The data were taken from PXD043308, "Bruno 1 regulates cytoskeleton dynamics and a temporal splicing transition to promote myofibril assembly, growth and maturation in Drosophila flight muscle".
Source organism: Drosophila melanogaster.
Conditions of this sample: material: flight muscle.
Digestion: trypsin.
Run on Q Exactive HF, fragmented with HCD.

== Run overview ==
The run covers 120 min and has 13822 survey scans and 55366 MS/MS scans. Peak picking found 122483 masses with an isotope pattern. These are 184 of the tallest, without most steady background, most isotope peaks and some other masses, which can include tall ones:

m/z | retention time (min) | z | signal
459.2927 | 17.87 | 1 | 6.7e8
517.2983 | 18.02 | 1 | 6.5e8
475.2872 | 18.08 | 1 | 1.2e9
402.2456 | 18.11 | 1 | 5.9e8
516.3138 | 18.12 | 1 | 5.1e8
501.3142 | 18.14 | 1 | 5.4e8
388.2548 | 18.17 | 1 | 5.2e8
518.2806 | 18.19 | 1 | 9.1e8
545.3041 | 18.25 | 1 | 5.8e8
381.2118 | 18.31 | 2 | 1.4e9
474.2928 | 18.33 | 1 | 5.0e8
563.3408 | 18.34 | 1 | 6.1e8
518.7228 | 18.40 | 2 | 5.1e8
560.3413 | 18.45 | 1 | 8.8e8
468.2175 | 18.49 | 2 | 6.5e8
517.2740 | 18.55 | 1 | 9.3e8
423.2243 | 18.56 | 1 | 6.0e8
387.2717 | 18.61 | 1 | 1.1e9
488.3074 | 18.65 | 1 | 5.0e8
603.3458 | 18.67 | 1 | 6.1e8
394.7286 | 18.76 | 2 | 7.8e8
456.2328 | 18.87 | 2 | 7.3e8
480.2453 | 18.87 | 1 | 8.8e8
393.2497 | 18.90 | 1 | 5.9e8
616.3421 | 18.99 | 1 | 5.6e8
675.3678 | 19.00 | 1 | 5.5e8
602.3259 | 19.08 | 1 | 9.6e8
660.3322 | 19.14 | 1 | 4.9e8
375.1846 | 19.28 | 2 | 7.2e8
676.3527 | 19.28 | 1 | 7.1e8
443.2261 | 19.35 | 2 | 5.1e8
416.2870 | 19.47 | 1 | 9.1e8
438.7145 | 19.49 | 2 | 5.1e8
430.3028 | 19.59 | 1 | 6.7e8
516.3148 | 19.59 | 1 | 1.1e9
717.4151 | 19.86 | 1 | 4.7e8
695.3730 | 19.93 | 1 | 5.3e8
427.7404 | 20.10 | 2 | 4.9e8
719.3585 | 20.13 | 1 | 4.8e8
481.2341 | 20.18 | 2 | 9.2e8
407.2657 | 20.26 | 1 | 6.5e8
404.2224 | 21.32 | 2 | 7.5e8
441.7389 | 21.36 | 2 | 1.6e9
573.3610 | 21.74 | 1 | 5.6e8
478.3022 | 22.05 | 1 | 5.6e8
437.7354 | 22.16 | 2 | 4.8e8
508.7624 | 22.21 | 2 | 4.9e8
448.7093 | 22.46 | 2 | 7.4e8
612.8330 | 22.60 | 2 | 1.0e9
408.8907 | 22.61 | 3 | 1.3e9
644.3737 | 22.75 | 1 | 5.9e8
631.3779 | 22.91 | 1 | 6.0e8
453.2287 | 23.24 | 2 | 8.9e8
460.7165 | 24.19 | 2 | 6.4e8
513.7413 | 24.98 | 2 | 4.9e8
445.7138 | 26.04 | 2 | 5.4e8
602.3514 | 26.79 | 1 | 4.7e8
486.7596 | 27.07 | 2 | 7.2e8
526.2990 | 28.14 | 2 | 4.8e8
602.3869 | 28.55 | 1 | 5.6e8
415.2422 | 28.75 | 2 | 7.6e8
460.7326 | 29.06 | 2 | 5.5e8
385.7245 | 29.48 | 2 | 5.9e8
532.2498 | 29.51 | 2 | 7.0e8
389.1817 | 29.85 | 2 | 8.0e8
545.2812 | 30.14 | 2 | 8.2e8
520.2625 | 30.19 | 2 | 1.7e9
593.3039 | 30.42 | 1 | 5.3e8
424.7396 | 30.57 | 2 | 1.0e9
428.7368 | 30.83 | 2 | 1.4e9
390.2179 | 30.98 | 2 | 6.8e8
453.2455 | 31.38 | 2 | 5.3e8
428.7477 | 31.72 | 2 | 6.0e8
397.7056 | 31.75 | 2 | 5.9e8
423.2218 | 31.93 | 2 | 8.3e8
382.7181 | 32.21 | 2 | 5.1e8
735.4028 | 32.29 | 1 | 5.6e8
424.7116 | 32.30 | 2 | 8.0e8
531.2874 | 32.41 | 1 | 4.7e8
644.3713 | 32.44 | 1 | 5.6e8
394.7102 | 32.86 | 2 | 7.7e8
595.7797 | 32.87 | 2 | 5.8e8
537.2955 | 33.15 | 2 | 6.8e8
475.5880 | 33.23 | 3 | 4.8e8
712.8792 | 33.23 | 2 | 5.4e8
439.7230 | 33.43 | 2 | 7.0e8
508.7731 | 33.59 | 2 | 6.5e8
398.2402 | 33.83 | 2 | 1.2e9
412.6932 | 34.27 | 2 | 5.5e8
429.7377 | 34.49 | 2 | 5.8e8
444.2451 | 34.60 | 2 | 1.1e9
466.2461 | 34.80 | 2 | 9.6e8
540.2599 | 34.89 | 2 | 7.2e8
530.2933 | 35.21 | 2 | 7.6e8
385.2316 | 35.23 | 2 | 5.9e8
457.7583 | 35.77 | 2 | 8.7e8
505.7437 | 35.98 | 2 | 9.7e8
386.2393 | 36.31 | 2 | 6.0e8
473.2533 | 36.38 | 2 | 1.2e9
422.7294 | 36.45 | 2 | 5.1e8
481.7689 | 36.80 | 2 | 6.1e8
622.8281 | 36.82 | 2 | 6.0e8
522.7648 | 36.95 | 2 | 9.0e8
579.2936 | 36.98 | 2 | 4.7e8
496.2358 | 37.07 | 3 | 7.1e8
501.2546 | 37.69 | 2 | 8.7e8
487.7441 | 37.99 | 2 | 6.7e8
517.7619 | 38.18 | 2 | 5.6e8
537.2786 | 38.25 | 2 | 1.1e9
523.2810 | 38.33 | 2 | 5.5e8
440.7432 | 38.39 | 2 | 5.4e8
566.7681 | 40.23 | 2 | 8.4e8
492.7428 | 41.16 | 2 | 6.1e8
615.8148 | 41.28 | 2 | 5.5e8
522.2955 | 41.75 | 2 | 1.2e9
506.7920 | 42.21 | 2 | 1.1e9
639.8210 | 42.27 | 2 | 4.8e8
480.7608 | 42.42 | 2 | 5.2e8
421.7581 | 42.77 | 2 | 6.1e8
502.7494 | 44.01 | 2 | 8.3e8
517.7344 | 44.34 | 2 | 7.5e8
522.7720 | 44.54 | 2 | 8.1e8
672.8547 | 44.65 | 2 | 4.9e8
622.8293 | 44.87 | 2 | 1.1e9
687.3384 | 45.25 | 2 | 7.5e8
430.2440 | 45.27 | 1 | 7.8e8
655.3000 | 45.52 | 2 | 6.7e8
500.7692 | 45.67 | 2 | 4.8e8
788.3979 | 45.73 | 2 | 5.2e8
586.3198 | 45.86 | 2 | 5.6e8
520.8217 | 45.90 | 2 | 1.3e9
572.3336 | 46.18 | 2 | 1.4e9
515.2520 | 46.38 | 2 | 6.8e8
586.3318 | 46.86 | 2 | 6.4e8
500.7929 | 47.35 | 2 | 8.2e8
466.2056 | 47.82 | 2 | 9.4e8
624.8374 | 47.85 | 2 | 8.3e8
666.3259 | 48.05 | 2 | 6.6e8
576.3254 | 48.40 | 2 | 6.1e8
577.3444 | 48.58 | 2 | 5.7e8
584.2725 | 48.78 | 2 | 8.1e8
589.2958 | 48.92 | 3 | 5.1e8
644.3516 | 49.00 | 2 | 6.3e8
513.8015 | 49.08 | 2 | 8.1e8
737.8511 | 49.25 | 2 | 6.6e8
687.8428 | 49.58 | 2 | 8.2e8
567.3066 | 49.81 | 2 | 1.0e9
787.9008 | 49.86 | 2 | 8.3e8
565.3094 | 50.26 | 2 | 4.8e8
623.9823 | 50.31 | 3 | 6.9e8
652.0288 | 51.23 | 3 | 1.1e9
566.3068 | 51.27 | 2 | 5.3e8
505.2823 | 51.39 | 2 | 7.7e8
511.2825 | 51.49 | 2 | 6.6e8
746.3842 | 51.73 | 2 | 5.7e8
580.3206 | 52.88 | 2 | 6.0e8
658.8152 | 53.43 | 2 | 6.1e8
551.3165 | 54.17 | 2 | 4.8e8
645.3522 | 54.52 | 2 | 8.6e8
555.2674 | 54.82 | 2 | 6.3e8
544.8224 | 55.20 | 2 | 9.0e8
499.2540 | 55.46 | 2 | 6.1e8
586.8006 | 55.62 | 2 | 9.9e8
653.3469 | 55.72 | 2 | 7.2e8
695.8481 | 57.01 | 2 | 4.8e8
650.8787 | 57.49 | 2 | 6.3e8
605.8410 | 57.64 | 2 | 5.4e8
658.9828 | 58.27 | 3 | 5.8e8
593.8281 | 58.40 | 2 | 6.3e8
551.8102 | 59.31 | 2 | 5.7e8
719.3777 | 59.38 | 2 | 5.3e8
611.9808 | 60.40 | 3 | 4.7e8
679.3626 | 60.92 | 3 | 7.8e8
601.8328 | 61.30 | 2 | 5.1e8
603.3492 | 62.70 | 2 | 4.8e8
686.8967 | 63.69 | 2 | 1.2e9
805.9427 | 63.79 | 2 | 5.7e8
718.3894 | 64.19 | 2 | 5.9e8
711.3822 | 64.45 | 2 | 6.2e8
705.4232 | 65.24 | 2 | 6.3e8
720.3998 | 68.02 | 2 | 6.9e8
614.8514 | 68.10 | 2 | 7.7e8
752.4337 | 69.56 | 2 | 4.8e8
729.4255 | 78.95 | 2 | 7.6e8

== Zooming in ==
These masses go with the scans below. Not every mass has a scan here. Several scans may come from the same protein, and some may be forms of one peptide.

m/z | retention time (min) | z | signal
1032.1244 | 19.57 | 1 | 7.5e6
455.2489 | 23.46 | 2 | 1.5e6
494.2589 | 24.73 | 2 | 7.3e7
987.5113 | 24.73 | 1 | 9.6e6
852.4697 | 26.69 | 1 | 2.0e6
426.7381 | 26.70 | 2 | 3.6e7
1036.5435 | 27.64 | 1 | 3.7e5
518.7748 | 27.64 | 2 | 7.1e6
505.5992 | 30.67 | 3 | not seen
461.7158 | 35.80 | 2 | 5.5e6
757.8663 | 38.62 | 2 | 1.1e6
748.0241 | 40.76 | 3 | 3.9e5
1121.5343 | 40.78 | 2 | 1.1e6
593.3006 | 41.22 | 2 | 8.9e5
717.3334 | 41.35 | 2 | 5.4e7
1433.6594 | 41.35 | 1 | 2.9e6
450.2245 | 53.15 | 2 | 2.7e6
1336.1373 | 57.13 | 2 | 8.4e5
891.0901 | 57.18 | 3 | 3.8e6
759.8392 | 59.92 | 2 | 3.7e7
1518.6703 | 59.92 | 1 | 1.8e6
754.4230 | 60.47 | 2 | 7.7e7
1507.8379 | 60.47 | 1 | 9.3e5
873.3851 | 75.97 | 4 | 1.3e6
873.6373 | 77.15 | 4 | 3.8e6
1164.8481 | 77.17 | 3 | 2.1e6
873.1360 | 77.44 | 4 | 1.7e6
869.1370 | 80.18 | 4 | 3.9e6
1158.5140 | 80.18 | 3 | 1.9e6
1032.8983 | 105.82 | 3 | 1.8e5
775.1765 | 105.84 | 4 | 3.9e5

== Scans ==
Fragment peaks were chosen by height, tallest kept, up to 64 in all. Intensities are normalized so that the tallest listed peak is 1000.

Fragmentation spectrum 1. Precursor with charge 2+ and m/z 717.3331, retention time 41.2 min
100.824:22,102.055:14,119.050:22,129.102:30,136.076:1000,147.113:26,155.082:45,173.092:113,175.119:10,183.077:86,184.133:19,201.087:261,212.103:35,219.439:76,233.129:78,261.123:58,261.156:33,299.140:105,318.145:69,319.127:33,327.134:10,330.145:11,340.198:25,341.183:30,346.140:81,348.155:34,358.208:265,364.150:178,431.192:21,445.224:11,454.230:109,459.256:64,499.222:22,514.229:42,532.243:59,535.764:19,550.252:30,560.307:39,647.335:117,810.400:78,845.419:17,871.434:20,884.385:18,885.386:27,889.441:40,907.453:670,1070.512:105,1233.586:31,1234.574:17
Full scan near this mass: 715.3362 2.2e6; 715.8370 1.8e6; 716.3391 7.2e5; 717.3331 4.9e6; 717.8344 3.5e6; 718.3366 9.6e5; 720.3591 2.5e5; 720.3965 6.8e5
Marked peaks:
m/z 147.113: y1
m/z 261.156: y2
m/z 358.208: y3
m/z 459.256: y4
m/z 560.307: y5
m/z 647.335: y6
m/z 810.400: y7
m/z 907.453: y8
m/z 454.230: y8(2+)
m/z 1070.512: y9
m/z 535.764: y9(2+)
m/z 1233.586: y10
m/z 201.087: b2
m/z 364.150: b3
m/z 129.102: y1-18
m/z 340.198: y3-18
m/z 341.183: y3-17
m/z 889.441: y8-18
m/z 445.224: y8-18(2+)
m/z 183.077: b2-18
m/z 346.140: b3-18
m/z 102.055: a1
m/z 173.092: a2
m/z 212.103: internal PN
m/z 233.129: internal YP-28
m/z 261.123: internal YP
m/z 299.140: internal YY-28
m/z 327.134: internal YY
m/z 330.145: internal PYS-18
m/z 348.155: internal PYS
m/z 550.252: internal PYSTT
m/z 136.076: immonium Y
Proposed peptide: EAYYPYSTTPNK - very strong, 99%

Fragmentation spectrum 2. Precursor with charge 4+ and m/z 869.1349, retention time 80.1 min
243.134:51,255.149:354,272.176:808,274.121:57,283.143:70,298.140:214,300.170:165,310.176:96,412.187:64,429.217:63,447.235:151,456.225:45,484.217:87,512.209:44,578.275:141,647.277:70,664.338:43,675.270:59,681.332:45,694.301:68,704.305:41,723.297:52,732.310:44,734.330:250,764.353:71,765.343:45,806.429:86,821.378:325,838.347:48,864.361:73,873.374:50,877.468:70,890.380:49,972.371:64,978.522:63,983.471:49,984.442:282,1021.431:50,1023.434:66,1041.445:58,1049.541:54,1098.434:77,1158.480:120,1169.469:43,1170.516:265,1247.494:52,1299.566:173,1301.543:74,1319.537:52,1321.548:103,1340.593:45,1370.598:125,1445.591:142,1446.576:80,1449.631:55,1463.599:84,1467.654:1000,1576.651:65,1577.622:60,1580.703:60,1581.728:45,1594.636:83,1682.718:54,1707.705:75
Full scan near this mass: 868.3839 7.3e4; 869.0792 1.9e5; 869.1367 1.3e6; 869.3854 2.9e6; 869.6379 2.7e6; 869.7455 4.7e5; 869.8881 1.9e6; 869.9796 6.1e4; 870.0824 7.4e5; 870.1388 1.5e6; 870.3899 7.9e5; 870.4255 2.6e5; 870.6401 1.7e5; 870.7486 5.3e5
Marked peaks:
m/z 310.176: y2
m/z 447.235: y3
m/z 578.275: y4
m/z 764.353: y5
m/z 821.378: y6
m/z 984.442: y7
m/z 1170.516: y8
m/z 1299.566: y9
m/z 1370.598: y10
m/z 1467.654: y11
m/z 734.330: y11(2+)
m/z 1449.631: y24(2+)
m/z 300.170: b2
m/z 429.217: b3
m/z 1340.593: b11
m/z 484.217: y7-17(2+)
m/z 873.374: b15-17(2+)
m/z 272.176: a2
m/z 243.134: internal IE
m/z 298.140: internal PAE
m/z 512.209: internal GWMH
m/z 647.277: internal PAEWY
m/z 694.301: internal PHVNMD
m/z 704.305: internal PAEWYG
Proposed peptide: WIEFAPHVNMDYDGSMIPAEWYGWMHYK - very strong, 99%

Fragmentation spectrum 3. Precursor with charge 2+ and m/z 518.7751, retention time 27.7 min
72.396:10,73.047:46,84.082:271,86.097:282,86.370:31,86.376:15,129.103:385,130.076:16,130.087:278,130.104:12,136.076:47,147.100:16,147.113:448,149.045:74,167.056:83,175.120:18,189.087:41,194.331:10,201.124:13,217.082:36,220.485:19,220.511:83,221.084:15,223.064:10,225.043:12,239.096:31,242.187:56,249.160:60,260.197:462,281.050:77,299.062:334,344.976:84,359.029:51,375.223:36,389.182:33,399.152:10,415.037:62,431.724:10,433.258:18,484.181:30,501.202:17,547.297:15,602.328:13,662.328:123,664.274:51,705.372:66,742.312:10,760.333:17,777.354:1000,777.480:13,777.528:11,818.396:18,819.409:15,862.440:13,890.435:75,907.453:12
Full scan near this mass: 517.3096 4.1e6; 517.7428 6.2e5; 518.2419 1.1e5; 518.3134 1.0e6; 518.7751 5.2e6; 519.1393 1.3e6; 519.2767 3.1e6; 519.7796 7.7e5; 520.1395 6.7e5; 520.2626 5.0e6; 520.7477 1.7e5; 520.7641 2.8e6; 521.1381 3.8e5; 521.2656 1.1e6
Marked peaks:
m/z 147.113: y1
m/z 260.197: y2
m/z 375.223: y3
m/z 433.258: b3
m/z 547.297: b4
m/z 662.328: b5
m/z 777.354: b6
m/z 389.182: b6(2+)
m/z 890.435: b7
m/z 129.103: y1-18
m/z 130.087: y1-17
m/z 242.187: y2-18
m/z 760.333: b6-17
m/z 249.160: a2
m/z 862.440: a7
m/z 84.082: immonium K-17
m/z 86.097: immonium L/I
m/z 136.076: immonium Y
Proposed peptide: LYRNDDLK - very strong, 99%

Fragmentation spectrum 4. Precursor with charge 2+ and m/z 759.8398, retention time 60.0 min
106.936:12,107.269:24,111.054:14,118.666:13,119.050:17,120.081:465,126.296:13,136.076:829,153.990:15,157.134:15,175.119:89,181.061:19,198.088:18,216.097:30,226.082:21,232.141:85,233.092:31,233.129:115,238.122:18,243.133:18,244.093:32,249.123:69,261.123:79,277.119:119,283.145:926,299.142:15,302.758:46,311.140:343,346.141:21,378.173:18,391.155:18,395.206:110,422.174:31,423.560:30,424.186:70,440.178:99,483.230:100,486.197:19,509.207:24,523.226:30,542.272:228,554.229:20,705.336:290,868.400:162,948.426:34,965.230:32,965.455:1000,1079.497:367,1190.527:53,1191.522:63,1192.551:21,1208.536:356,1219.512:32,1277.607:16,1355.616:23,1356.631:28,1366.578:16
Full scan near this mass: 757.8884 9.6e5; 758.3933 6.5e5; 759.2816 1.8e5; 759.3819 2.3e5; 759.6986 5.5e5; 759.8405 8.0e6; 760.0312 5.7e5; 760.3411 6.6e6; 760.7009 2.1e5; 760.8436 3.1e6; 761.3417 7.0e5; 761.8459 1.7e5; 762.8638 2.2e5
Marked peaks:
m/z 175.119: y1
m/z 232.141: y2
m/z 395.206: y3
m/z 542.272: y4
m/z 705.336: y5
m/z 868.400: y6
m/z 965.455: y7
m/z 483.230: y7(2+)
m/z 1079.497: y8
m/z 1208.536: y9
m/z 1355.616: y10
m/z 311.140: b2
m/z 440.178: b3
m/z 554.229: b4
m/z 378.173: y3-17
m/z 948.426: y7-17
m/z 1190.527: y9-18
m/z 1191.522: y9-17
m/z 422.174: b3-18
m/z 283.145: a2
m/z 216.097: internal EN-28
m/z 226.082: internal EN-18
m/z 233.129: internal PY-28
m/z 244.093: internal EN
m/z 249.123: internal FE-28
m/z 261.123: internal PY
m/z 277.119: internal FE
m/z 424.186: internal PYY
m/z 120.081: immonium F
m/z 136.076: immonium Y
m/z 1356.631: y10 M+1
Proposed peptide: YFENPYYFYGR - very strong, 99%

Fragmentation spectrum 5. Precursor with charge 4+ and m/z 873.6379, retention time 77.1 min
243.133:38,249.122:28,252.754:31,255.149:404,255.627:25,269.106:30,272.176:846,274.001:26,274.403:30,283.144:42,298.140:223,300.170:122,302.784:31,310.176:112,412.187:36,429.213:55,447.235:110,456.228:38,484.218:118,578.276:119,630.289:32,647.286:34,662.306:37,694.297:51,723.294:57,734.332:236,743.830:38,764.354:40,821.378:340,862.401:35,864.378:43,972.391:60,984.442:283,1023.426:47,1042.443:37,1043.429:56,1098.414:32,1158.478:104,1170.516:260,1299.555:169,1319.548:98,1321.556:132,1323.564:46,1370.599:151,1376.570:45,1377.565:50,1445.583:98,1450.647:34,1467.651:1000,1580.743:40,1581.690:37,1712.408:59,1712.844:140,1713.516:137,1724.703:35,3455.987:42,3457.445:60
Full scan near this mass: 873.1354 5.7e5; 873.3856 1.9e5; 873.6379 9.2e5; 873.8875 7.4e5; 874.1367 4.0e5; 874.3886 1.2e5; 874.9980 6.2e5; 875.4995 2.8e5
Marked peaks:
m/z 310.176: y2
m/z 447.235: y3
m/z 578.276: y4
m/z 764.354: y5
m/z 821.378: y6
m/z 984.442: y7
m/z 1170.516: y8
m/z 1299.555: y9
m/z 1370.599: y10
m/z 1467.651: y11
m/z 734.332: y11(2+)
m/z 1580.743: y12
m/z 300.170: b2
m/z 429.213: b3
m/z 743.830: b12-17(2+)
m/z 272.176: a2
m/z 243.133: internal IE
m/z 269.106: internal MH
m/z 298.140: internal PAE
m/z 484.218: internal PAEW
m/z 647.286: internal PAEWY
m/z 694.297: internal PHVNMD
Proposed peptide: WIEFAPHVNMDYDGSM[+15.9949]IPAEWYGWMHYK isolated at M+2 - moderate, 65%; else WIEFAPHVNM[+15.9949]DYDGSMIPAEWYGWMHYK isolated at M+2 - very weak, 30%
Same sequence; the site is what is uncertain.

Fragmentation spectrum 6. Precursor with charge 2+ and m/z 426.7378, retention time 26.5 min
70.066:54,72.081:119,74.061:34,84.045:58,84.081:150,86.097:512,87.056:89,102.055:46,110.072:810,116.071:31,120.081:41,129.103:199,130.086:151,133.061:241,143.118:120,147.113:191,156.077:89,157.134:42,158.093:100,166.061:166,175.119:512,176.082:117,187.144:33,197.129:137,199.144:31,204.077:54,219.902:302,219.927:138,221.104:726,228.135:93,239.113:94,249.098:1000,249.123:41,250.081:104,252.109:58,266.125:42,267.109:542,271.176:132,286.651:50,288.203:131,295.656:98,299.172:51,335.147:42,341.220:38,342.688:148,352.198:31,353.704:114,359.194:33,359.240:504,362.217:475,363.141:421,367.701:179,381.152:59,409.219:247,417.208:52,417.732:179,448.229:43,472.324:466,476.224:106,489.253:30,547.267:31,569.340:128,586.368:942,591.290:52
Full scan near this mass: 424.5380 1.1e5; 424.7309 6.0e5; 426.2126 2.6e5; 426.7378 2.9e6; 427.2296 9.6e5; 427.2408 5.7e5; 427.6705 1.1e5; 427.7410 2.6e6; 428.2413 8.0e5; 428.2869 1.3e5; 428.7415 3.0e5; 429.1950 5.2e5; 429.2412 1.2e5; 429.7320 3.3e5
Marked peaks:
m/z 175.119: y1
m/z 288.203: y2
m/z 359.240: y3
m/z 472.324: y4
m/z 586.368: y5
m/z 362.217: y6(2+)
m/z 267.109: b2
m/z 381.152: b3
m/z 158.093: y1-17
m/z 271.176: y2-17
m/z 569.340: y5-17
m/z 353.704: y6-17(2+)
m/z 249.098: b2-18
m/z 363.141: b3-18
m/z 476.224: b4-18
m/z 547.267: b5-18
m/z 102.055: a1
m/z 239.113: a2
m/z 417.732: parent-18(2+)
m/z 228.135: internal NL
m/z 252.109: internal HN
m/z 299.172: internal NLA
m/z 84.045: immonium E-18
m/z 86.097: immonium L/I
m/z 87.056: immonium N
m/z 110.072: immonium H
Proposed peptide: EHNLALR - very strong, 99%

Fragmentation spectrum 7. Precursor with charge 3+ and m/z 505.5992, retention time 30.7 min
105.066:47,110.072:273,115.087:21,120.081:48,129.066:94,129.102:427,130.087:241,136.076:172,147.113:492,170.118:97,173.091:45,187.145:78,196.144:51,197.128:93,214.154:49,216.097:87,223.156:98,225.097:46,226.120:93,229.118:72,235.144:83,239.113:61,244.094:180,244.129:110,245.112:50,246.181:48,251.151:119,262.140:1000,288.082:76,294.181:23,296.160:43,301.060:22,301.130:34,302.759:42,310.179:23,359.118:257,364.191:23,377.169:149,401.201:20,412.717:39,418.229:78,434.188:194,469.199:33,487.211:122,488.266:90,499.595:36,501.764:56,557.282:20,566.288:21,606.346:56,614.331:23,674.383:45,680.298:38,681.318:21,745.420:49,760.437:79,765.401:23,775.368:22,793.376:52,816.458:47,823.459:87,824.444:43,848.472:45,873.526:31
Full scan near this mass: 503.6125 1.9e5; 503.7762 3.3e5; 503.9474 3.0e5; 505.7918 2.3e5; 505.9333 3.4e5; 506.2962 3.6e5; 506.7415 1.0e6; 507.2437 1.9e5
Marked peaks:
m/z 147.113: y1
m/z 418.229: y4
m/z 674.383: y6
m/z 745.420: y7
m/z 816.458: y8
m/z 501.764: y10(2+)
m/z 566.288: y11(2+)
m/z 129.102: y1-18
m/z 130.087: y1-17
m/z 401.201: y4-17
m/z 557.282: y11-18(2+)
m/z 296.160: b3-17
m/z 681.318: b7-18
m/z 214.154: a2
m/z 499.595: parent-18(3+)
Proposed peptide: QLAAEGEAAK[+57.0215]APSSK - moderate, 75%; else something else - very weak, 25%

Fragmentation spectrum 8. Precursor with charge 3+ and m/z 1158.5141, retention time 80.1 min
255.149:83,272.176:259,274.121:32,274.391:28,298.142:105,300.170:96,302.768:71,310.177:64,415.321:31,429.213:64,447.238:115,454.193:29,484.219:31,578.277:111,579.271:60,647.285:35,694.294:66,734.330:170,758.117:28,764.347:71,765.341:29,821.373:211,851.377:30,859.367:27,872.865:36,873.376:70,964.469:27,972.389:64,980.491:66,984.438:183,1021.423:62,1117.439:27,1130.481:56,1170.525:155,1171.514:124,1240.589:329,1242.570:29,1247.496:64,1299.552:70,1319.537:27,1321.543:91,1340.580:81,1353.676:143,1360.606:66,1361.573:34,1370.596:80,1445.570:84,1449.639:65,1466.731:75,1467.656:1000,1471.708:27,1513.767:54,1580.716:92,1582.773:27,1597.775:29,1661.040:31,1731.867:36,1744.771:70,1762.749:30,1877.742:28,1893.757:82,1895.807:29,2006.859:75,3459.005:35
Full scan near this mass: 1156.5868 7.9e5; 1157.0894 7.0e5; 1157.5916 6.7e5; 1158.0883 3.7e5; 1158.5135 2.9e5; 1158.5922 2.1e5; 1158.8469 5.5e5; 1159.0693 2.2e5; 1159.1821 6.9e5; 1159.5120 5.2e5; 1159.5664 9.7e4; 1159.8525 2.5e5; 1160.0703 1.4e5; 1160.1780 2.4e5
Same neutral mass as scan 2, in a different charge state and at about the same time. Shared peaks include scan 2's y6, y7, y8, y9, y10, y11, y11(2+) and y24(2+).
Marked peaks:
m/z 310.177: y2
m/z 447.238: y3
m/z 578.277: y4
m/z 764.347: y5
m/z 821.373: y6
m/z 984.438: y7
m/z 1170.525: y8
m/z 1299.552: y9
m/z 1370.596: y10
m/z 1467.656: y11
m/z 734.330: y11(2+)
m/z 1580.716: y12
m/z 1247.496: y20(2+)
m/z 1449.639: y24(2+)
m/z 300.170: b2
m/z 429.213: b3
m/z 980.491: b8
m/z 1762.749: b15
m/z 1893.757: b16
m/z 2006.859: b17
m/z 484.219: y7-17(2+)
m/z 1744.771: b15-18
m/z 872.865: b15-18(2+)
m/z 873.376: b15-17(2+)
m/z 272.176: a2
m/z 579.271: internal PHVNM
m/z 647.285: internal PAEWY
m/z 694.294: internal PHVNMD
Proposed peptide: WIEFAPHVNMDYDGSMIPAEWYGWMHYK - very strong, 99%

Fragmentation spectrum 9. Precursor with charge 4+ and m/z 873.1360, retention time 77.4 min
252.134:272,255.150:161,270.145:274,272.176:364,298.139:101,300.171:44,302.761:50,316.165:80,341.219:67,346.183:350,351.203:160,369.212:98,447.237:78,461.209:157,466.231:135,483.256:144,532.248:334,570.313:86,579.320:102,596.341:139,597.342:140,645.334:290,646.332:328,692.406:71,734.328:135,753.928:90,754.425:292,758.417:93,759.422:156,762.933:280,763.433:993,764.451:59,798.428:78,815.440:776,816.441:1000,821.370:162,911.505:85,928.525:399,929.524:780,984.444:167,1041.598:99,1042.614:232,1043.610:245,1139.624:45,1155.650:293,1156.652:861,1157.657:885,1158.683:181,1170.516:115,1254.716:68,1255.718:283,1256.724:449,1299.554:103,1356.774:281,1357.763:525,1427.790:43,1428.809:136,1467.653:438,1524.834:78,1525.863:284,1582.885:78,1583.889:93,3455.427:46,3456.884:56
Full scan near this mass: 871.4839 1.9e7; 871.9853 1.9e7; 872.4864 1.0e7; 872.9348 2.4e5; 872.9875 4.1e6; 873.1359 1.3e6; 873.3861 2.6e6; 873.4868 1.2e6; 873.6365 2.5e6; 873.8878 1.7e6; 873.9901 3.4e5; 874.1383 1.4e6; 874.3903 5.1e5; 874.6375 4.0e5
Relative to scan 8, the neutral mass is about 15.99 Da heavier. The peaks in common include scan 8's b2, y3, y6, y7, y8, y9, y11 and y11(2+).
Marked peaks:
m/z 447.237: y3
m/z 821.370: y6
m/z 984.444: y7
m/z 1170.516: y8
m/z 1299.554: y9
m/z 1467.653: y11
m/z 734.328: y11(2+)
m/z 300.171: b2
m/z 272.176: a2
Proposed peptide: WIEFAPHVNM[+15.9949]DYDGSMIPAEWYGWMHYK - weak, 50%; else WIEFAPHVNMDYDGSM[+15.9949]IPAEWYGWMHYK - weak, 40%
Same sequence; the site is what is uncertain.

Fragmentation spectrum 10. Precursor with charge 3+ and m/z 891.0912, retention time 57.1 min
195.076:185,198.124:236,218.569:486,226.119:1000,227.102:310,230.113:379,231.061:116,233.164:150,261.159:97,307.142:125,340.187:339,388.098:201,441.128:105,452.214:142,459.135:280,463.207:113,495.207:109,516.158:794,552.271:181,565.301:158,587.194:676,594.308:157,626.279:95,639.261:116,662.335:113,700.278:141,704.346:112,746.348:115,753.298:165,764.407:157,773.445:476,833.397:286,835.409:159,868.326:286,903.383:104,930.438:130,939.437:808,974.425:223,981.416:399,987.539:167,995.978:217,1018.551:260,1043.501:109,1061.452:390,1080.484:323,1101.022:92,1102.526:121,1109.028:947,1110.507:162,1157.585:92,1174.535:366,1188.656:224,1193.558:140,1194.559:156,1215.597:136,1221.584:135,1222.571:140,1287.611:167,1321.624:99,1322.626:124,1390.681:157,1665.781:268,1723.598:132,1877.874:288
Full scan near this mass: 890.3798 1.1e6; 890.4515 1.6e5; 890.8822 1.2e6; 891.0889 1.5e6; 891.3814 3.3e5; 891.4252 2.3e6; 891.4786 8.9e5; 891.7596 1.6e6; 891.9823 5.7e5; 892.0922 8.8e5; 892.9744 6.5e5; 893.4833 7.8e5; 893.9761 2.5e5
Marked peaks:
m/z 463.207: y3
m/z 626.279: y4
m/z 903.383: y6
m/z 974.425: y7
m/z 1061.452: y8
m/z 1174.535: y9
m/z 1287.611: y10
m/z 1665.781: y14
m/z 833.397: y14(2+)
m/z 1877.874: y16
m/z 939.437: y16(2+)
m/z 995.978: y17(2+)
m/z 1109.028: y19(2+)
m/z 1221.584: y21(2+)
m/z 230.113: b2
m/z 552.271: b5
m/z 930.438: y16-18(2+)
m/z 340.187: internal PEI
m/z 452.214: internal PQPE
m/z 565.301: internal PQPEI
Proposed peptide: TQPQPEIPDGPSHLLSANYYC[+57.0215]QR - very strong, 99%

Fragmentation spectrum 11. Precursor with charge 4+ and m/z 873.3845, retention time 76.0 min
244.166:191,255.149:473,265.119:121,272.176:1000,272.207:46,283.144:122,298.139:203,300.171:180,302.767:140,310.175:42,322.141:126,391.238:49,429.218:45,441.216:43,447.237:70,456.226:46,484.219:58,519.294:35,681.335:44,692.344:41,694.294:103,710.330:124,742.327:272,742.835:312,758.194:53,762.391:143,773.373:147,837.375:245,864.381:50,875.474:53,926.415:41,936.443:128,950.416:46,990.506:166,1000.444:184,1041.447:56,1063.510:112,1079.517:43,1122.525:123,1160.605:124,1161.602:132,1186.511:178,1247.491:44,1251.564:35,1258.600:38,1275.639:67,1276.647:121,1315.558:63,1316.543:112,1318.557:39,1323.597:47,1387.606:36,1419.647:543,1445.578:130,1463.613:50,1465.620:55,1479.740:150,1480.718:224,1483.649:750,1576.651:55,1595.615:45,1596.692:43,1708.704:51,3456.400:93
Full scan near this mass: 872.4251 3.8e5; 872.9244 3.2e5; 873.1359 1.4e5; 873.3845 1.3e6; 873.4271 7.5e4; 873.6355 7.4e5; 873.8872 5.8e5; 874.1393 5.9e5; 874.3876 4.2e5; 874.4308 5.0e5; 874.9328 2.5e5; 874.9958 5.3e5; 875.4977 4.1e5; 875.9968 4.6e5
Marked peaks:
m/z 310.175: y2
m/z 447.237: y3
m/z 837.375: y6
m/z 1000.444: y7
m/z 1186.511: y8
m/z 1315.558: y9
m/z 1483.649: y11
m/z 742.327: y11(2+)
m/z 864.381: y13(2+)
m/z 300.171: b2
m/z 429.218: b3
m/z 441.216: b7(2+)
m/z 773.373: y6-64
m/z 936.443: y7-64
m/z 1251.564: y9-64
m/z 1419.647: y11-64
m/z 1465.620: y11-18
m/z 710.330: y11-64(2+)
m/z 1323.597: b11-17
m/z 1318.557: b22-17(2+)
m/z 272.176: a2
m/z 298.139: internal PAE
m/z 484.219: internal PAEW
m/z 694.294: internal PHVNMD
m/z 742.835: y11(2+) M+1
Proposed peptide: WIEFAPHVNMDYDGSMIPAEWYGWM[+15.9949]HYK isolated at M+1 - moderate, 80%; else WIEFAPHVN[+0.9840]MDYDGSMIPAEWYGWM[+15.9949]HYK - very weak, 5%
Deamidation and a 13C precursor both add about 1 Da.

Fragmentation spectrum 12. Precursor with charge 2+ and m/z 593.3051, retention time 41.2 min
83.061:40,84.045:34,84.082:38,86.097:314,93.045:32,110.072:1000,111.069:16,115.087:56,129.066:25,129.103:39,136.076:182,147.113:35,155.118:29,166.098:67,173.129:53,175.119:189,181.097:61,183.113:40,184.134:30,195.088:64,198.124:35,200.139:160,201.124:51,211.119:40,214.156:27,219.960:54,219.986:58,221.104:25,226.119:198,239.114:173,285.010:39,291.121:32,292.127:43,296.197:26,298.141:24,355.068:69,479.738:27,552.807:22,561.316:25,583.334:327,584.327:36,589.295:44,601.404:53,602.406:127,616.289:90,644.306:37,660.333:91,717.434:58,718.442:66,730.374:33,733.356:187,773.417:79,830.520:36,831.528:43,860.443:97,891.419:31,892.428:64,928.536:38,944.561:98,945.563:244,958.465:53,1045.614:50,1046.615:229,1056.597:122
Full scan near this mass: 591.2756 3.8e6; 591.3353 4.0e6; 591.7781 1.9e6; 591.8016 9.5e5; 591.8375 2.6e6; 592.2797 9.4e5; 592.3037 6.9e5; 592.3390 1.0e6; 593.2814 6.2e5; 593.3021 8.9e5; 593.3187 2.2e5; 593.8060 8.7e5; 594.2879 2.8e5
Marked peaks: no assignments
Proposed peptide: not identified

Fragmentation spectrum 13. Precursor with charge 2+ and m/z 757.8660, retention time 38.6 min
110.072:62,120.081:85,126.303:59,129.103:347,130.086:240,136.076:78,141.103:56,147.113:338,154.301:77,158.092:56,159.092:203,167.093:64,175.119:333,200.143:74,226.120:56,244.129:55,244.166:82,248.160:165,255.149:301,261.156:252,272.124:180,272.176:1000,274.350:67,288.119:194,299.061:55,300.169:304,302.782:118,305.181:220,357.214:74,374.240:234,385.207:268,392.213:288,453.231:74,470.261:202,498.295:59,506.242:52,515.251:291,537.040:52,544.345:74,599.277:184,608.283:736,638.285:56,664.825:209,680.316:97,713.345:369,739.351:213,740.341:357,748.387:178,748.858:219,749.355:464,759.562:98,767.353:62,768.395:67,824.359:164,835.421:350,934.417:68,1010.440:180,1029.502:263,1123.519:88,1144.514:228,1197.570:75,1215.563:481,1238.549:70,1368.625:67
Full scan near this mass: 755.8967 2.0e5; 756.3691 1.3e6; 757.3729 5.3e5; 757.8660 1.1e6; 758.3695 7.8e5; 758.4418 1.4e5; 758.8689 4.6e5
Marked peaks:
m/z 147.113: y1
m/z 248.160: y2
m/z 305.181: y3
m/z 392.213: y4
m/z 748.387: y7
m/z 835.421: y8
m/z 1029.502: y9
m/z 515.251: y9(2+)
m/z 1144.514: y10
m/z 1215.563: y11
m/z 608.283: y11(2+)
m/z 664.825: y12(2+)
m/z 300.169: b2
m/z 680.316: b5
m/z 767.353: b6
m/z 1010.440: b8
m/z 1123.519: b9
m/z 1368.625: b12
m/z 129.103: y1-18
m/z 130.086: y1-17
m/z 506.242: y9-18(2+)
m/z 1197.570: y11-18
m/z 599.277: y11-18(2+)
m/z 272.176: a2
m/z 739.351: a6
m/z 748.858: parent-18(2+)
m/z 749.355: parent-17(2+)
m/z 110.072: immonium H
m/z 159.092: immonium W
Proposed peptide: WIADH[+57.0215]SENLSGTK - moderate, 75%; else something else - very weak, 25%

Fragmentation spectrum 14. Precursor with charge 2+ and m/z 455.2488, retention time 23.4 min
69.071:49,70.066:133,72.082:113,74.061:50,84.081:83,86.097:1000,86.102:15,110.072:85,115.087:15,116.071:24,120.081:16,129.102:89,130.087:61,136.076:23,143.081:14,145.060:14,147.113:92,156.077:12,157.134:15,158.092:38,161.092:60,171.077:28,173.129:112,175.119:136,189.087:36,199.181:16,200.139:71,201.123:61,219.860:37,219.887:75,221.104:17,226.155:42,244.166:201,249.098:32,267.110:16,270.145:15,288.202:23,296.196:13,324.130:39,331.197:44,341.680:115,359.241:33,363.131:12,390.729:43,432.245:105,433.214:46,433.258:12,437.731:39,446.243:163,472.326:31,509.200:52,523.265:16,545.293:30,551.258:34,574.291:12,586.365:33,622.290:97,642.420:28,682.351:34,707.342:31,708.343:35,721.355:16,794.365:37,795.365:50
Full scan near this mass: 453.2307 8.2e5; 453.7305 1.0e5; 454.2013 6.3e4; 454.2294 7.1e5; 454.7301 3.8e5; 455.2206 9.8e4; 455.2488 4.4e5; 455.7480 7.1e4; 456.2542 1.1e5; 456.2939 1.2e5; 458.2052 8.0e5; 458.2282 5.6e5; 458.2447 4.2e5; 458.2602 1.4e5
Marked peaks:
m/z 175.119: y1
m/z 288.202: y2
m/z 359.241: y3
m/z 472.326: y4
m/z 586.365: y5
m/z 390.729: y6(2+)
m/z 324.130: b2
m/z 551.258: b4
m/z 622.290: b5
m/z 158.092: y1-17
m/z 523.265: a4
m/z 446.243: parent-18(2+)
m/z 86.097: immonium L/I
m/z 110.072: immonium H
Proposed peptide: EH[+57.0215]NLALR - weak, 45%; else something else - weak, 55%

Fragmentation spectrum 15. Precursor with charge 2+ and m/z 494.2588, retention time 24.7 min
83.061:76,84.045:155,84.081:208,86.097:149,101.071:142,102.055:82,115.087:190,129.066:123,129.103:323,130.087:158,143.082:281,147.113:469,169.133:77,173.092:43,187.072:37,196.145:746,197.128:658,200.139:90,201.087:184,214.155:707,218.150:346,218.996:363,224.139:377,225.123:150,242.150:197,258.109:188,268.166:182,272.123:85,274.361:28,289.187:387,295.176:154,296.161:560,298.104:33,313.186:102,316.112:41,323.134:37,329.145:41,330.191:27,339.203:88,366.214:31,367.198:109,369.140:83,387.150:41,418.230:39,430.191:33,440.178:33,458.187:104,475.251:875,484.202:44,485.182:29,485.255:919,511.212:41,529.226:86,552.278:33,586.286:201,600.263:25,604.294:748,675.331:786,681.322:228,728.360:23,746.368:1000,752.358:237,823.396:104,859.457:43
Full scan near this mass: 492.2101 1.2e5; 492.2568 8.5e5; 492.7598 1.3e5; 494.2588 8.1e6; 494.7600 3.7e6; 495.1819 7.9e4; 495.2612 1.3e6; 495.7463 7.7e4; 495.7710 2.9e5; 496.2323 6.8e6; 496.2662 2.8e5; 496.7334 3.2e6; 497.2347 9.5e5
Marked peaks:
m/z 147.113: y1
m/z 218.150: y2
m/z 289.187: y3
m/z 418.230: y4
m/z 475.251: y5
m/z 604.294: y6
m/z 675.331: y7
m/z 746.368: y8
m/z 859.457: y9
m/z 242.150: b2
m/z 313.186: b3
m/z 129.103: y1-18
m/z 130.087: y1-17
m/z 200.139: y2-18
m/z 586.286: y6-18
m/z 728.360: y8-18
m/z 224.139: b2-18
m/z 225.123: b2-17
m/z 295.176: b3-18
m/z 296.161: b3-17
m/z 366.214: b4-18
m/z 367.198: b4-17
m/z 552.278: b6-18
m/z 681.322: b7-18
m/z 752.358: b8-18
m/z 823.396: b9-18
m/z 101.071: a1
m/z 214.155: a2
m/z 485.255: parent-18(2+)
m/z 115.087: internal AA-28
m/z 143.082: internal AA
m/z 173.092: internal AE-28
m/z 187.072: internal EG
m/z 201.087: internal AE
m/z 258.109: internal AEG
m/z 272.123: internal AAE
m/z 298.104: internal EGE-18
m/z 316.112: internal EGE
m/z 329.145: internal AAEG
m/z 387.150: internal AEGE
m/z 84.045: immonium E-18
m/z 84.081: immonium K-17
m/z 86.097: immonium L/I
m/z 102.055: immonium E
Proposed peptide: QLAAEGEAAK - very strong, 99%

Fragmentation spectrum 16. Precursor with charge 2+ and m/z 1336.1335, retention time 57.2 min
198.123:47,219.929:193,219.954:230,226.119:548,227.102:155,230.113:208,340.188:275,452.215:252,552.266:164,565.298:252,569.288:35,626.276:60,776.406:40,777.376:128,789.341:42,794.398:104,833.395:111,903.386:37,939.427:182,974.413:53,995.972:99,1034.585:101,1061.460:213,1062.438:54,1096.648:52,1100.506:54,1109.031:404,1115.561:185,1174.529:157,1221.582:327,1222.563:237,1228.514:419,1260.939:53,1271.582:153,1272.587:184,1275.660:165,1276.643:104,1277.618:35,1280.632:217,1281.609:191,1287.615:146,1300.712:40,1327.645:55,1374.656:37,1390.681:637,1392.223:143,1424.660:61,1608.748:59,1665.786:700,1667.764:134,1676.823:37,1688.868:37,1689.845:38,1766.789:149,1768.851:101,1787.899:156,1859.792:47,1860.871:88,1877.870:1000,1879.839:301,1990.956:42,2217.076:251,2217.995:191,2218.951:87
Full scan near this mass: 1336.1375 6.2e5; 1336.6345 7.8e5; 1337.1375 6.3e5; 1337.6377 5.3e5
Same neutral mass as scan 10, at another charge and at about the same time. Shared peaks include that scan's y10, y14, y14(2+), y16, y16(2+), y17(2+), y19(2+) and y21(2+).
Marked peaks:
m/z 626.276: y4
m/z 789.341: y5
m/z 903.386: y6
m/z 974.413: y7
m/z 1061.460: y8
m/z 1174.529: y9
m/z 1287.615: y10
m/z 1424.660: y11
m/z 1608.748: y13
m/z 1665.786: y14
m/z 833.395: y14(2+)
m/z 1877.870: y16
m/z 939.427: y16(2+)
m/z 1990.956: y17
m/z 995.972: y17(2+)
m/z 2217.076: y19
m/z 1109.031: y19(2+)
m/z 1221.582: y21(2+)
m/z 230.113: b2
m/z 794.398: b7
m/z 1100.506: y19-17(2+)
m/z 776.406: b7-18
m/z 777.376: b7-17
m/z 198.123: internal QP-28
m/z 226.119: internal QP
m/z 227.102: internal PE
m/z 340.188: internal PEI
m/z 452.215: internal PQPE
m/z 552.266: internal PEIPD
m/z 565.298: internal PQPEI
Proposed peptide: TQPQPEIPDGPSHLLSANYYC[+57.0215]QR - very strong, 99%

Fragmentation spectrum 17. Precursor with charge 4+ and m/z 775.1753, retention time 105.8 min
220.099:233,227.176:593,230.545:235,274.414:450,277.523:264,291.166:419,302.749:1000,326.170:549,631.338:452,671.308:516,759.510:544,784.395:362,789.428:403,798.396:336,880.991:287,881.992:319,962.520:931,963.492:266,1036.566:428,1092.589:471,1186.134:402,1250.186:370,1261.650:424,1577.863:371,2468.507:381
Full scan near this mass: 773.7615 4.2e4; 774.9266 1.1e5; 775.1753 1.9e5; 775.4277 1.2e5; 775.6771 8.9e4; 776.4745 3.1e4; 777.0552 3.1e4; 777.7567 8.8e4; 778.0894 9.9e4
Marked peaks:
m/z 291.166: y3
m/z 671.308: y6
m/z 784.395: y7
m/z 1261.650: y11
m/z 631.338: y11(2+)
m/z 880.991: y16(2+)
m/z 962.520: y17(2+)
m/z 1092.589: y19(2+)
m/z 1250.186: y22(2+)
m/z 227.176: b2
m/z 326.170: internal PVE
Proposed peptide: LLSSPVESVLFYAITTLHNLLLHQDGSK isolated at M+2 - strong, 90%

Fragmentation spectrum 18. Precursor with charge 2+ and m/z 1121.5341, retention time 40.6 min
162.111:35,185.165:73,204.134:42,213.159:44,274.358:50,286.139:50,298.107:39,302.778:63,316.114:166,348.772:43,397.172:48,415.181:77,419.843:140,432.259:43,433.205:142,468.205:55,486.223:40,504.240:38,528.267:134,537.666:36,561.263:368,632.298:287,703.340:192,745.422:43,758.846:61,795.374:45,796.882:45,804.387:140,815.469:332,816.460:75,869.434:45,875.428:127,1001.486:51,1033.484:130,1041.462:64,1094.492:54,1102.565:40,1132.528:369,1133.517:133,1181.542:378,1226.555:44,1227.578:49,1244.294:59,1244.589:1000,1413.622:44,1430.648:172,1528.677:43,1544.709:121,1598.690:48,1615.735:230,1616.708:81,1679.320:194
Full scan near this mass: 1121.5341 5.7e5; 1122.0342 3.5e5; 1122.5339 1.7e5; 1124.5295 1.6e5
Marked peaks:
m/z 204.134: y2
m/z 433.205: y5
m/z 504.240: y6
m/z 561.263: y7
m/z 632.298: y8
m/z 703.340: y9
m/z 804.387: y10
m/z 875.428: y11
m/z 1033.484: y13
m/z 1244.589: y15
m/z 1430.648: y17
m/z 1544.709: y18
m/z 1615.735: y19
m/z 213.159: b2
m/z 528.267: b5
m/z 869.434: b9
m/z 486.223: y6-18
m/z 1227.578: y15-17
m/z 1413.622: y17-17
m/z 1598.690: y19-17
m/z 185.165: a2
m/z 286.139: internal GEV
m/z 316.114: internal EGE
m/z 415.181: internal EGEV
Proposed peptide: VIEGEVANGEPNGTATAAGAGGDGK - very strong, 99%

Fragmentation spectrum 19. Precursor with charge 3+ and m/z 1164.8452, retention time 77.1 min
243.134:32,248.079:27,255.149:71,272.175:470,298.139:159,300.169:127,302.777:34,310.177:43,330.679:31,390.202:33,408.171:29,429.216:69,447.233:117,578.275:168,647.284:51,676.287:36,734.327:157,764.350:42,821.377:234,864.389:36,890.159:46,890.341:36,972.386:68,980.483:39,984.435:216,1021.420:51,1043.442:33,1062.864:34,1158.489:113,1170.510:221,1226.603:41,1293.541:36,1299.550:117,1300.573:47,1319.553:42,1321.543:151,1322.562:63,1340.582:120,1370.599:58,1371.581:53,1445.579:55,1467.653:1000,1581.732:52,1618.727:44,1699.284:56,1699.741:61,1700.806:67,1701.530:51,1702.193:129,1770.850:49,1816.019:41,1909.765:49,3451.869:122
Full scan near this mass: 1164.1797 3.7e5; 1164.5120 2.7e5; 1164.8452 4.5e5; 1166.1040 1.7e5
Marked peaks:
m/z 310.177: y2
m/z 447.233: y3
m/z 578.275: y4
m/z 764.350: y5
m/z 821.377: y6
m/z 984.435: y7
m/z 1170.510: y8
m/z 1299.550: y9
m/z 1370.599: y10
m/z 1467.653: y11
m/z 734.327: y11(2+)
m/z 300.169: b2
m/z 429.216: b3
m/z 980.483: b8
m/z 1909.765: b16
m/z 272.175: a2
m/z 243.134: internal IE
m/z 298.139: internal PAE
m/z 390.202: internal IEF
Proposed peptide: WIEFAPHVNM[+15.9949]DYDGSMIPAEWYGWMHYK isolated at M+3 - weak, 50%; else WIEFAPHVNMDYDGSM[+15.9949]IPAEWYGWMHYK isolated at M+3 - weak, 45%
Same sequence; the site is what is uncertain.

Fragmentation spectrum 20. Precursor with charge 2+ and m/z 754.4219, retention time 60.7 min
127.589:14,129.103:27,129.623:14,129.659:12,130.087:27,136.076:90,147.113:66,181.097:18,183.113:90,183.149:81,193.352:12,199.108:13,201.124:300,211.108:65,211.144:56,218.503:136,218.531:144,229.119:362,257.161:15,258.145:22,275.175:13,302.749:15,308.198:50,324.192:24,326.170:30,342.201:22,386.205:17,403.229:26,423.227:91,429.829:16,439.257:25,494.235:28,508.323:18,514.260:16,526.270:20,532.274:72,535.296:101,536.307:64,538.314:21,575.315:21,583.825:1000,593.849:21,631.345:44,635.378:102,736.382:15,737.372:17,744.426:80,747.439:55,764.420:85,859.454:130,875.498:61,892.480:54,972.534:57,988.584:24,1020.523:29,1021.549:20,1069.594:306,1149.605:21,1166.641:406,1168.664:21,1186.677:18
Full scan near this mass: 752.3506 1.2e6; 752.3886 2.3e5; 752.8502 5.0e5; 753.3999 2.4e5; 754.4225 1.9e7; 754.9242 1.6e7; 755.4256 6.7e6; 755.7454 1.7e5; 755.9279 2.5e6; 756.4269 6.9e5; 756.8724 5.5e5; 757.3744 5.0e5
Marked peaks:
m/z 147.113: y1
m/z 275.175: y2
m/z 403.229: y3
m/z 532.274: y4
m/z 631.345: y5
m/z 744.426: y6
m/z 859.454: y7
m/z 972.534: y8
m/z 1069.594: y9
m/z 535.296: y9(2+)
m/z 1166.641: y10
m/z 583.825: y10(2+)
m/z 229.119: b2
m/z 342.201: b3
m/z 439.257: b4
m/z 536.307: b5
m/z 764.420: b7
m/z 129.103: y1-18
m/z 130.087: y1-17
m/z 257.161: y2-18
m/z 258.145: y2-17
m/z 386.205: y3-17
m/z 514.260: y4-18
m/z 1149.605: y10-17
m/z 575.315: y10-17(2+)
m/z 211.108: b2-18
m/z 324.192: b3-18
m/z 201.124: a2
m/z 183.149: internal LP-28
m/z 211.144: internal LP
m/z 308.198: internal LPP
m/z 326.170: internal PID
m/z 423.227: internal PPID
m/z 635.378: internal PPIDLV
Proposed peptide: EVLPPIDLVEQQK - very strong, 99%

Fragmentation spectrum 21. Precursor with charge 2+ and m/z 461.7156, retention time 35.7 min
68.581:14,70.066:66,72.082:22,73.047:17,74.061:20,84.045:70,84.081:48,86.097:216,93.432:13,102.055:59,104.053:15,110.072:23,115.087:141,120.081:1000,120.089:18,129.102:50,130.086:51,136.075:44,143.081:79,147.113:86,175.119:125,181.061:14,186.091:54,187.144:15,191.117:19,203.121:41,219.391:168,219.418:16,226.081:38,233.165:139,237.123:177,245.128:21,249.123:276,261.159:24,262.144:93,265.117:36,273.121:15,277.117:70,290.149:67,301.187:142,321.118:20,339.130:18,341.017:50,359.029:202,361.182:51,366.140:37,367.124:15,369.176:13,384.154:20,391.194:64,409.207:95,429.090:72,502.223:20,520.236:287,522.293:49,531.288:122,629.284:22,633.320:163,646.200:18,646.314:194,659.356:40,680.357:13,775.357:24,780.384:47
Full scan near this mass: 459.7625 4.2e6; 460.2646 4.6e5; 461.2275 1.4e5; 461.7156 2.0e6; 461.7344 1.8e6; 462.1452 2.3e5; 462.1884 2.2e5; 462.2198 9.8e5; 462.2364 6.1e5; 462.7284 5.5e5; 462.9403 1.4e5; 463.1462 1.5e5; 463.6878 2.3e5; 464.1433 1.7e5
Marked peaks:
m/z 175.119: y1
m/z 290.149: y2
m/z 361.182: y3
m/z 531.288: y5
m/z 646.314: y6
m/z 775.357: y7
m/z 277.117: b2
m/z 273.121: y2-17
m/z 629.284: y6-17
m/z 249.123: a2
m/z 84.045: immonium E-18
m/z 86.097: immonium L/I
m/z 102.055: immonium E
m/z 120.081: immonium F
Proposed peptide: FEDGLADR - very strong, 99%
Likely also present: AAFIEESR/2 at m/z 461.73, with b2 143.081, y3 391.194, y4 520.236, y5 633.320, y6 780.384

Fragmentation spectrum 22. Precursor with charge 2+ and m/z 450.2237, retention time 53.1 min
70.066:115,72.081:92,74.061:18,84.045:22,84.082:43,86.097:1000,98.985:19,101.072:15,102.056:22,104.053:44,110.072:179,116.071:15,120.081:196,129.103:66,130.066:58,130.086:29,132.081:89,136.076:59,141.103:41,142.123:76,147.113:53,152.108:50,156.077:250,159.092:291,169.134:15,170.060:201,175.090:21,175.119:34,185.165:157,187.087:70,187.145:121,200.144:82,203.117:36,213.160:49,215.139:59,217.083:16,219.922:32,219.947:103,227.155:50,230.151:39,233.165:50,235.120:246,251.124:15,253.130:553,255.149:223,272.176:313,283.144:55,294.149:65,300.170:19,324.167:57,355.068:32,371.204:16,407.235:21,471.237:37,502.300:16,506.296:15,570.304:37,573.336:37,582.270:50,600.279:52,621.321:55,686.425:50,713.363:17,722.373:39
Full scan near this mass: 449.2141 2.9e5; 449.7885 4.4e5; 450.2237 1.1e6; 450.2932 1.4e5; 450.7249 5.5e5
Marked peaks:
m/z 156.077: y1
m/z 253.130: y2
m/z 324.167: y3
m/z 471.237: y4
m/z 600.279: y5
m/z 713.363: y6
m/z 300.170: b2
m/z 235.120: y2-18
m/z 582.270: y5-18
m/z 272.176: a2
m/z 70.066: immonium P
m/z 84.045: immonium E-18
m/z 86.097: immonium L/I
m/z 102.056: immonium E
m/z 110.072: immonium H
m/z 120.081: immonium F
m/z 159.092: immonium W
Proposed peptide: WIEFAPH - very strong, 99%

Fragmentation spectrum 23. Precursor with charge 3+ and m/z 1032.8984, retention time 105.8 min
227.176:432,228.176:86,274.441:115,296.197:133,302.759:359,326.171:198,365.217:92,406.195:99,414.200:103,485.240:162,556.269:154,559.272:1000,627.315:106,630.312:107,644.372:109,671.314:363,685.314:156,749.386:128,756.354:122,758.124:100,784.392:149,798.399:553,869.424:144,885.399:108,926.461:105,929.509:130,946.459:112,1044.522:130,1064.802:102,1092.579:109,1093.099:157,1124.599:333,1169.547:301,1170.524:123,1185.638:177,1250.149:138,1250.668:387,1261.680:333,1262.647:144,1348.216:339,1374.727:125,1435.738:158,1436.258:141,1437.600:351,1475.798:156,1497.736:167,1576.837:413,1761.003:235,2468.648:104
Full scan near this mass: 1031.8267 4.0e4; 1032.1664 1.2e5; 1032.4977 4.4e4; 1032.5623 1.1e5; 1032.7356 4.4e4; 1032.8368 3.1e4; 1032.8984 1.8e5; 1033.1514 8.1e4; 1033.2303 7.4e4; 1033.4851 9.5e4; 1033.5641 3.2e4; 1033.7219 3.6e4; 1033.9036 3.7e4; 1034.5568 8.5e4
Marked peaks:
m/z 406.195: y4
m/z 671.314: y6
m/z 784.392: y7
m/z 1124.599: y10
m/z 1261.680: y11
m/z 1374.727: y12
m/z 1475.798: y13
m/z 1576.837: y14
m/z 1092.579: y19(2+)
m/z 1185.638: y21(2+)
m/z 1250.149: y22(2+)
m/z 1348.216: y24(2+)
m/z 227.176: b2
m/z 296.197: b3-18
m/z 326.171: internal PVE
m/z 228.176: b2 M+1
Proposed peptide: LLSSPVESVLFYAITTLHNLLLHQDGSK isolated at M+1 - strong, 90%

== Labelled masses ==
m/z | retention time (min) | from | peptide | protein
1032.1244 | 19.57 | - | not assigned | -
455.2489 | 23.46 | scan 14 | EH[+57.0215]NLALR (only a guess) | ND-B14.5A, if the peptide is right
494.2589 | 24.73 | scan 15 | QLAAEGEAAK | ND-B14.5A
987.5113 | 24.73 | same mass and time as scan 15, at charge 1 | QLAAEGEAAK | ND-B14.5A
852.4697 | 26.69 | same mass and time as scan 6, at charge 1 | EHNLALR | ND-B14.5A
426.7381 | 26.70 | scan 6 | EHNLALR | ND-B14.5A
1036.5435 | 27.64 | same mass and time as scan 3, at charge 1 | LYRNDDLK | ND-B17.2
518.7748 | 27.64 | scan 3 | LYRNDDLK | ND-B17.2
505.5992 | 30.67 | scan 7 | QLAAEGEAAK[+57.0215]APSSK (uncertain) | ND-B14.5A, if the peptide is right
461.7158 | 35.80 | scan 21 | FEDGLADR | ND-B14.5A
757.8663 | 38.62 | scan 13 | WIADH[+57.0215]SENLSGTK (uncertain) | ND-B17.2, if the peptide is right
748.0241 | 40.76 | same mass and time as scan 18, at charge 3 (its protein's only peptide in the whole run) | VIEGEVANGEPNGTATAAGAGGDGK | Argk1 (rests on one peptide)
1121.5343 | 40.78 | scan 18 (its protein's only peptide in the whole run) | VIEGEVANGEPNGTATAAGAGGDGK | Argk1 (rests on one peptide)
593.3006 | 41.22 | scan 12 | not assigned | -
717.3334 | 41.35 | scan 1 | EAYYPYSTTPNK | ND-B17.2
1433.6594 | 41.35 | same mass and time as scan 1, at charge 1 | EAYYPYSTTPNK | ND-B17.2
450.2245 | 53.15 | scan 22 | WIEFAPH | ND-B17.2
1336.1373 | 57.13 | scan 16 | TQPQPEIPDGPSHLLSANYYC[+57.0215]QR | ND-B14.5A
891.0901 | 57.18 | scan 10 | TQPQPEIPDGPSHLLSANYYC[+57.0215]QR | ND-B14.5A
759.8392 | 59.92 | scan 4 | YFENPYYFYGR | ND-B17.2
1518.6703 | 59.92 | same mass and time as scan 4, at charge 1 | YFENPYYFYGR | ND-B17.2
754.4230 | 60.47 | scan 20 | EVLPPIDLVEQQK | ND-B14.5A
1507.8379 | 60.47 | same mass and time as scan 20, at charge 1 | EVLPPIDLVEQQK | ND-B14.5A
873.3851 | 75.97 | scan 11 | WIEFAPHVNMDYDGSMIPAEWYGWM[+15.9949]HYK isolated at M+1 (uncertain) | ND-B17.2
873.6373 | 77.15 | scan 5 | WIEFAPHVNMDYDGSM[+15.9949]IPAEWYGWMHYK isolated at M+2 (site uncertain) | ND-B17.2
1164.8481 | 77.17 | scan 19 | WIEFAPHVNM[+15.9949]DYDGSMIPAEWYGWMHYK isolated at M+3 (site uncertain) | ND-B17.2
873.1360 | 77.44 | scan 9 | WIEFAPHVNM[+15.9949]DYDGSMIPAEWYGWMHYK (site uncertain) | ND-B17.2
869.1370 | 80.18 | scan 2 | WIEFAPHVNMDYDGSMIPAEWYGWMHYK | ND-B17.2
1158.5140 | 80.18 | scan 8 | WIEFAPHVNMDYDGSMIPAEWYGWMHYK | ND-B17.2
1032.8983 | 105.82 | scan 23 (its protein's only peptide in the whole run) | LLSSPVESVLFYAITTLHNLLLHQDGSK isolated at M+1 | arm (rests on one peptide)
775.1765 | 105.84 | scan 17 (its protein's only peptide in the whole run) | LLSSPVESVLFYAITTLHNLLLHQDGSK isolated at M+2 | arm (rests on one peptide)

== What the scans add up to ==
- Scans 1, 2, 3, 4, 5, 8, 9, 11, 19 and 22: 5 peptides of NADH dehydrogenase [ubiquinone] 1 alpha subcomplex subunit 12 (ND-B17.2, Q9VQD7). These scans cover residues 30-37, 51-61, 64-91 and 120-131 of its 142 residues. Scan 13 may belong here too.
- Scans 6, 10, 15, 16, 20 and 21: 5 peptides of NADH dehydrogenase [ubiquinone] 1 alpha subcomplex subunit 7 (ND-B14.5A, Q8SYB3). These scans cover residues 23-60 and 65-87 of its 103 residues. Scans 7 and 14 may belong here too.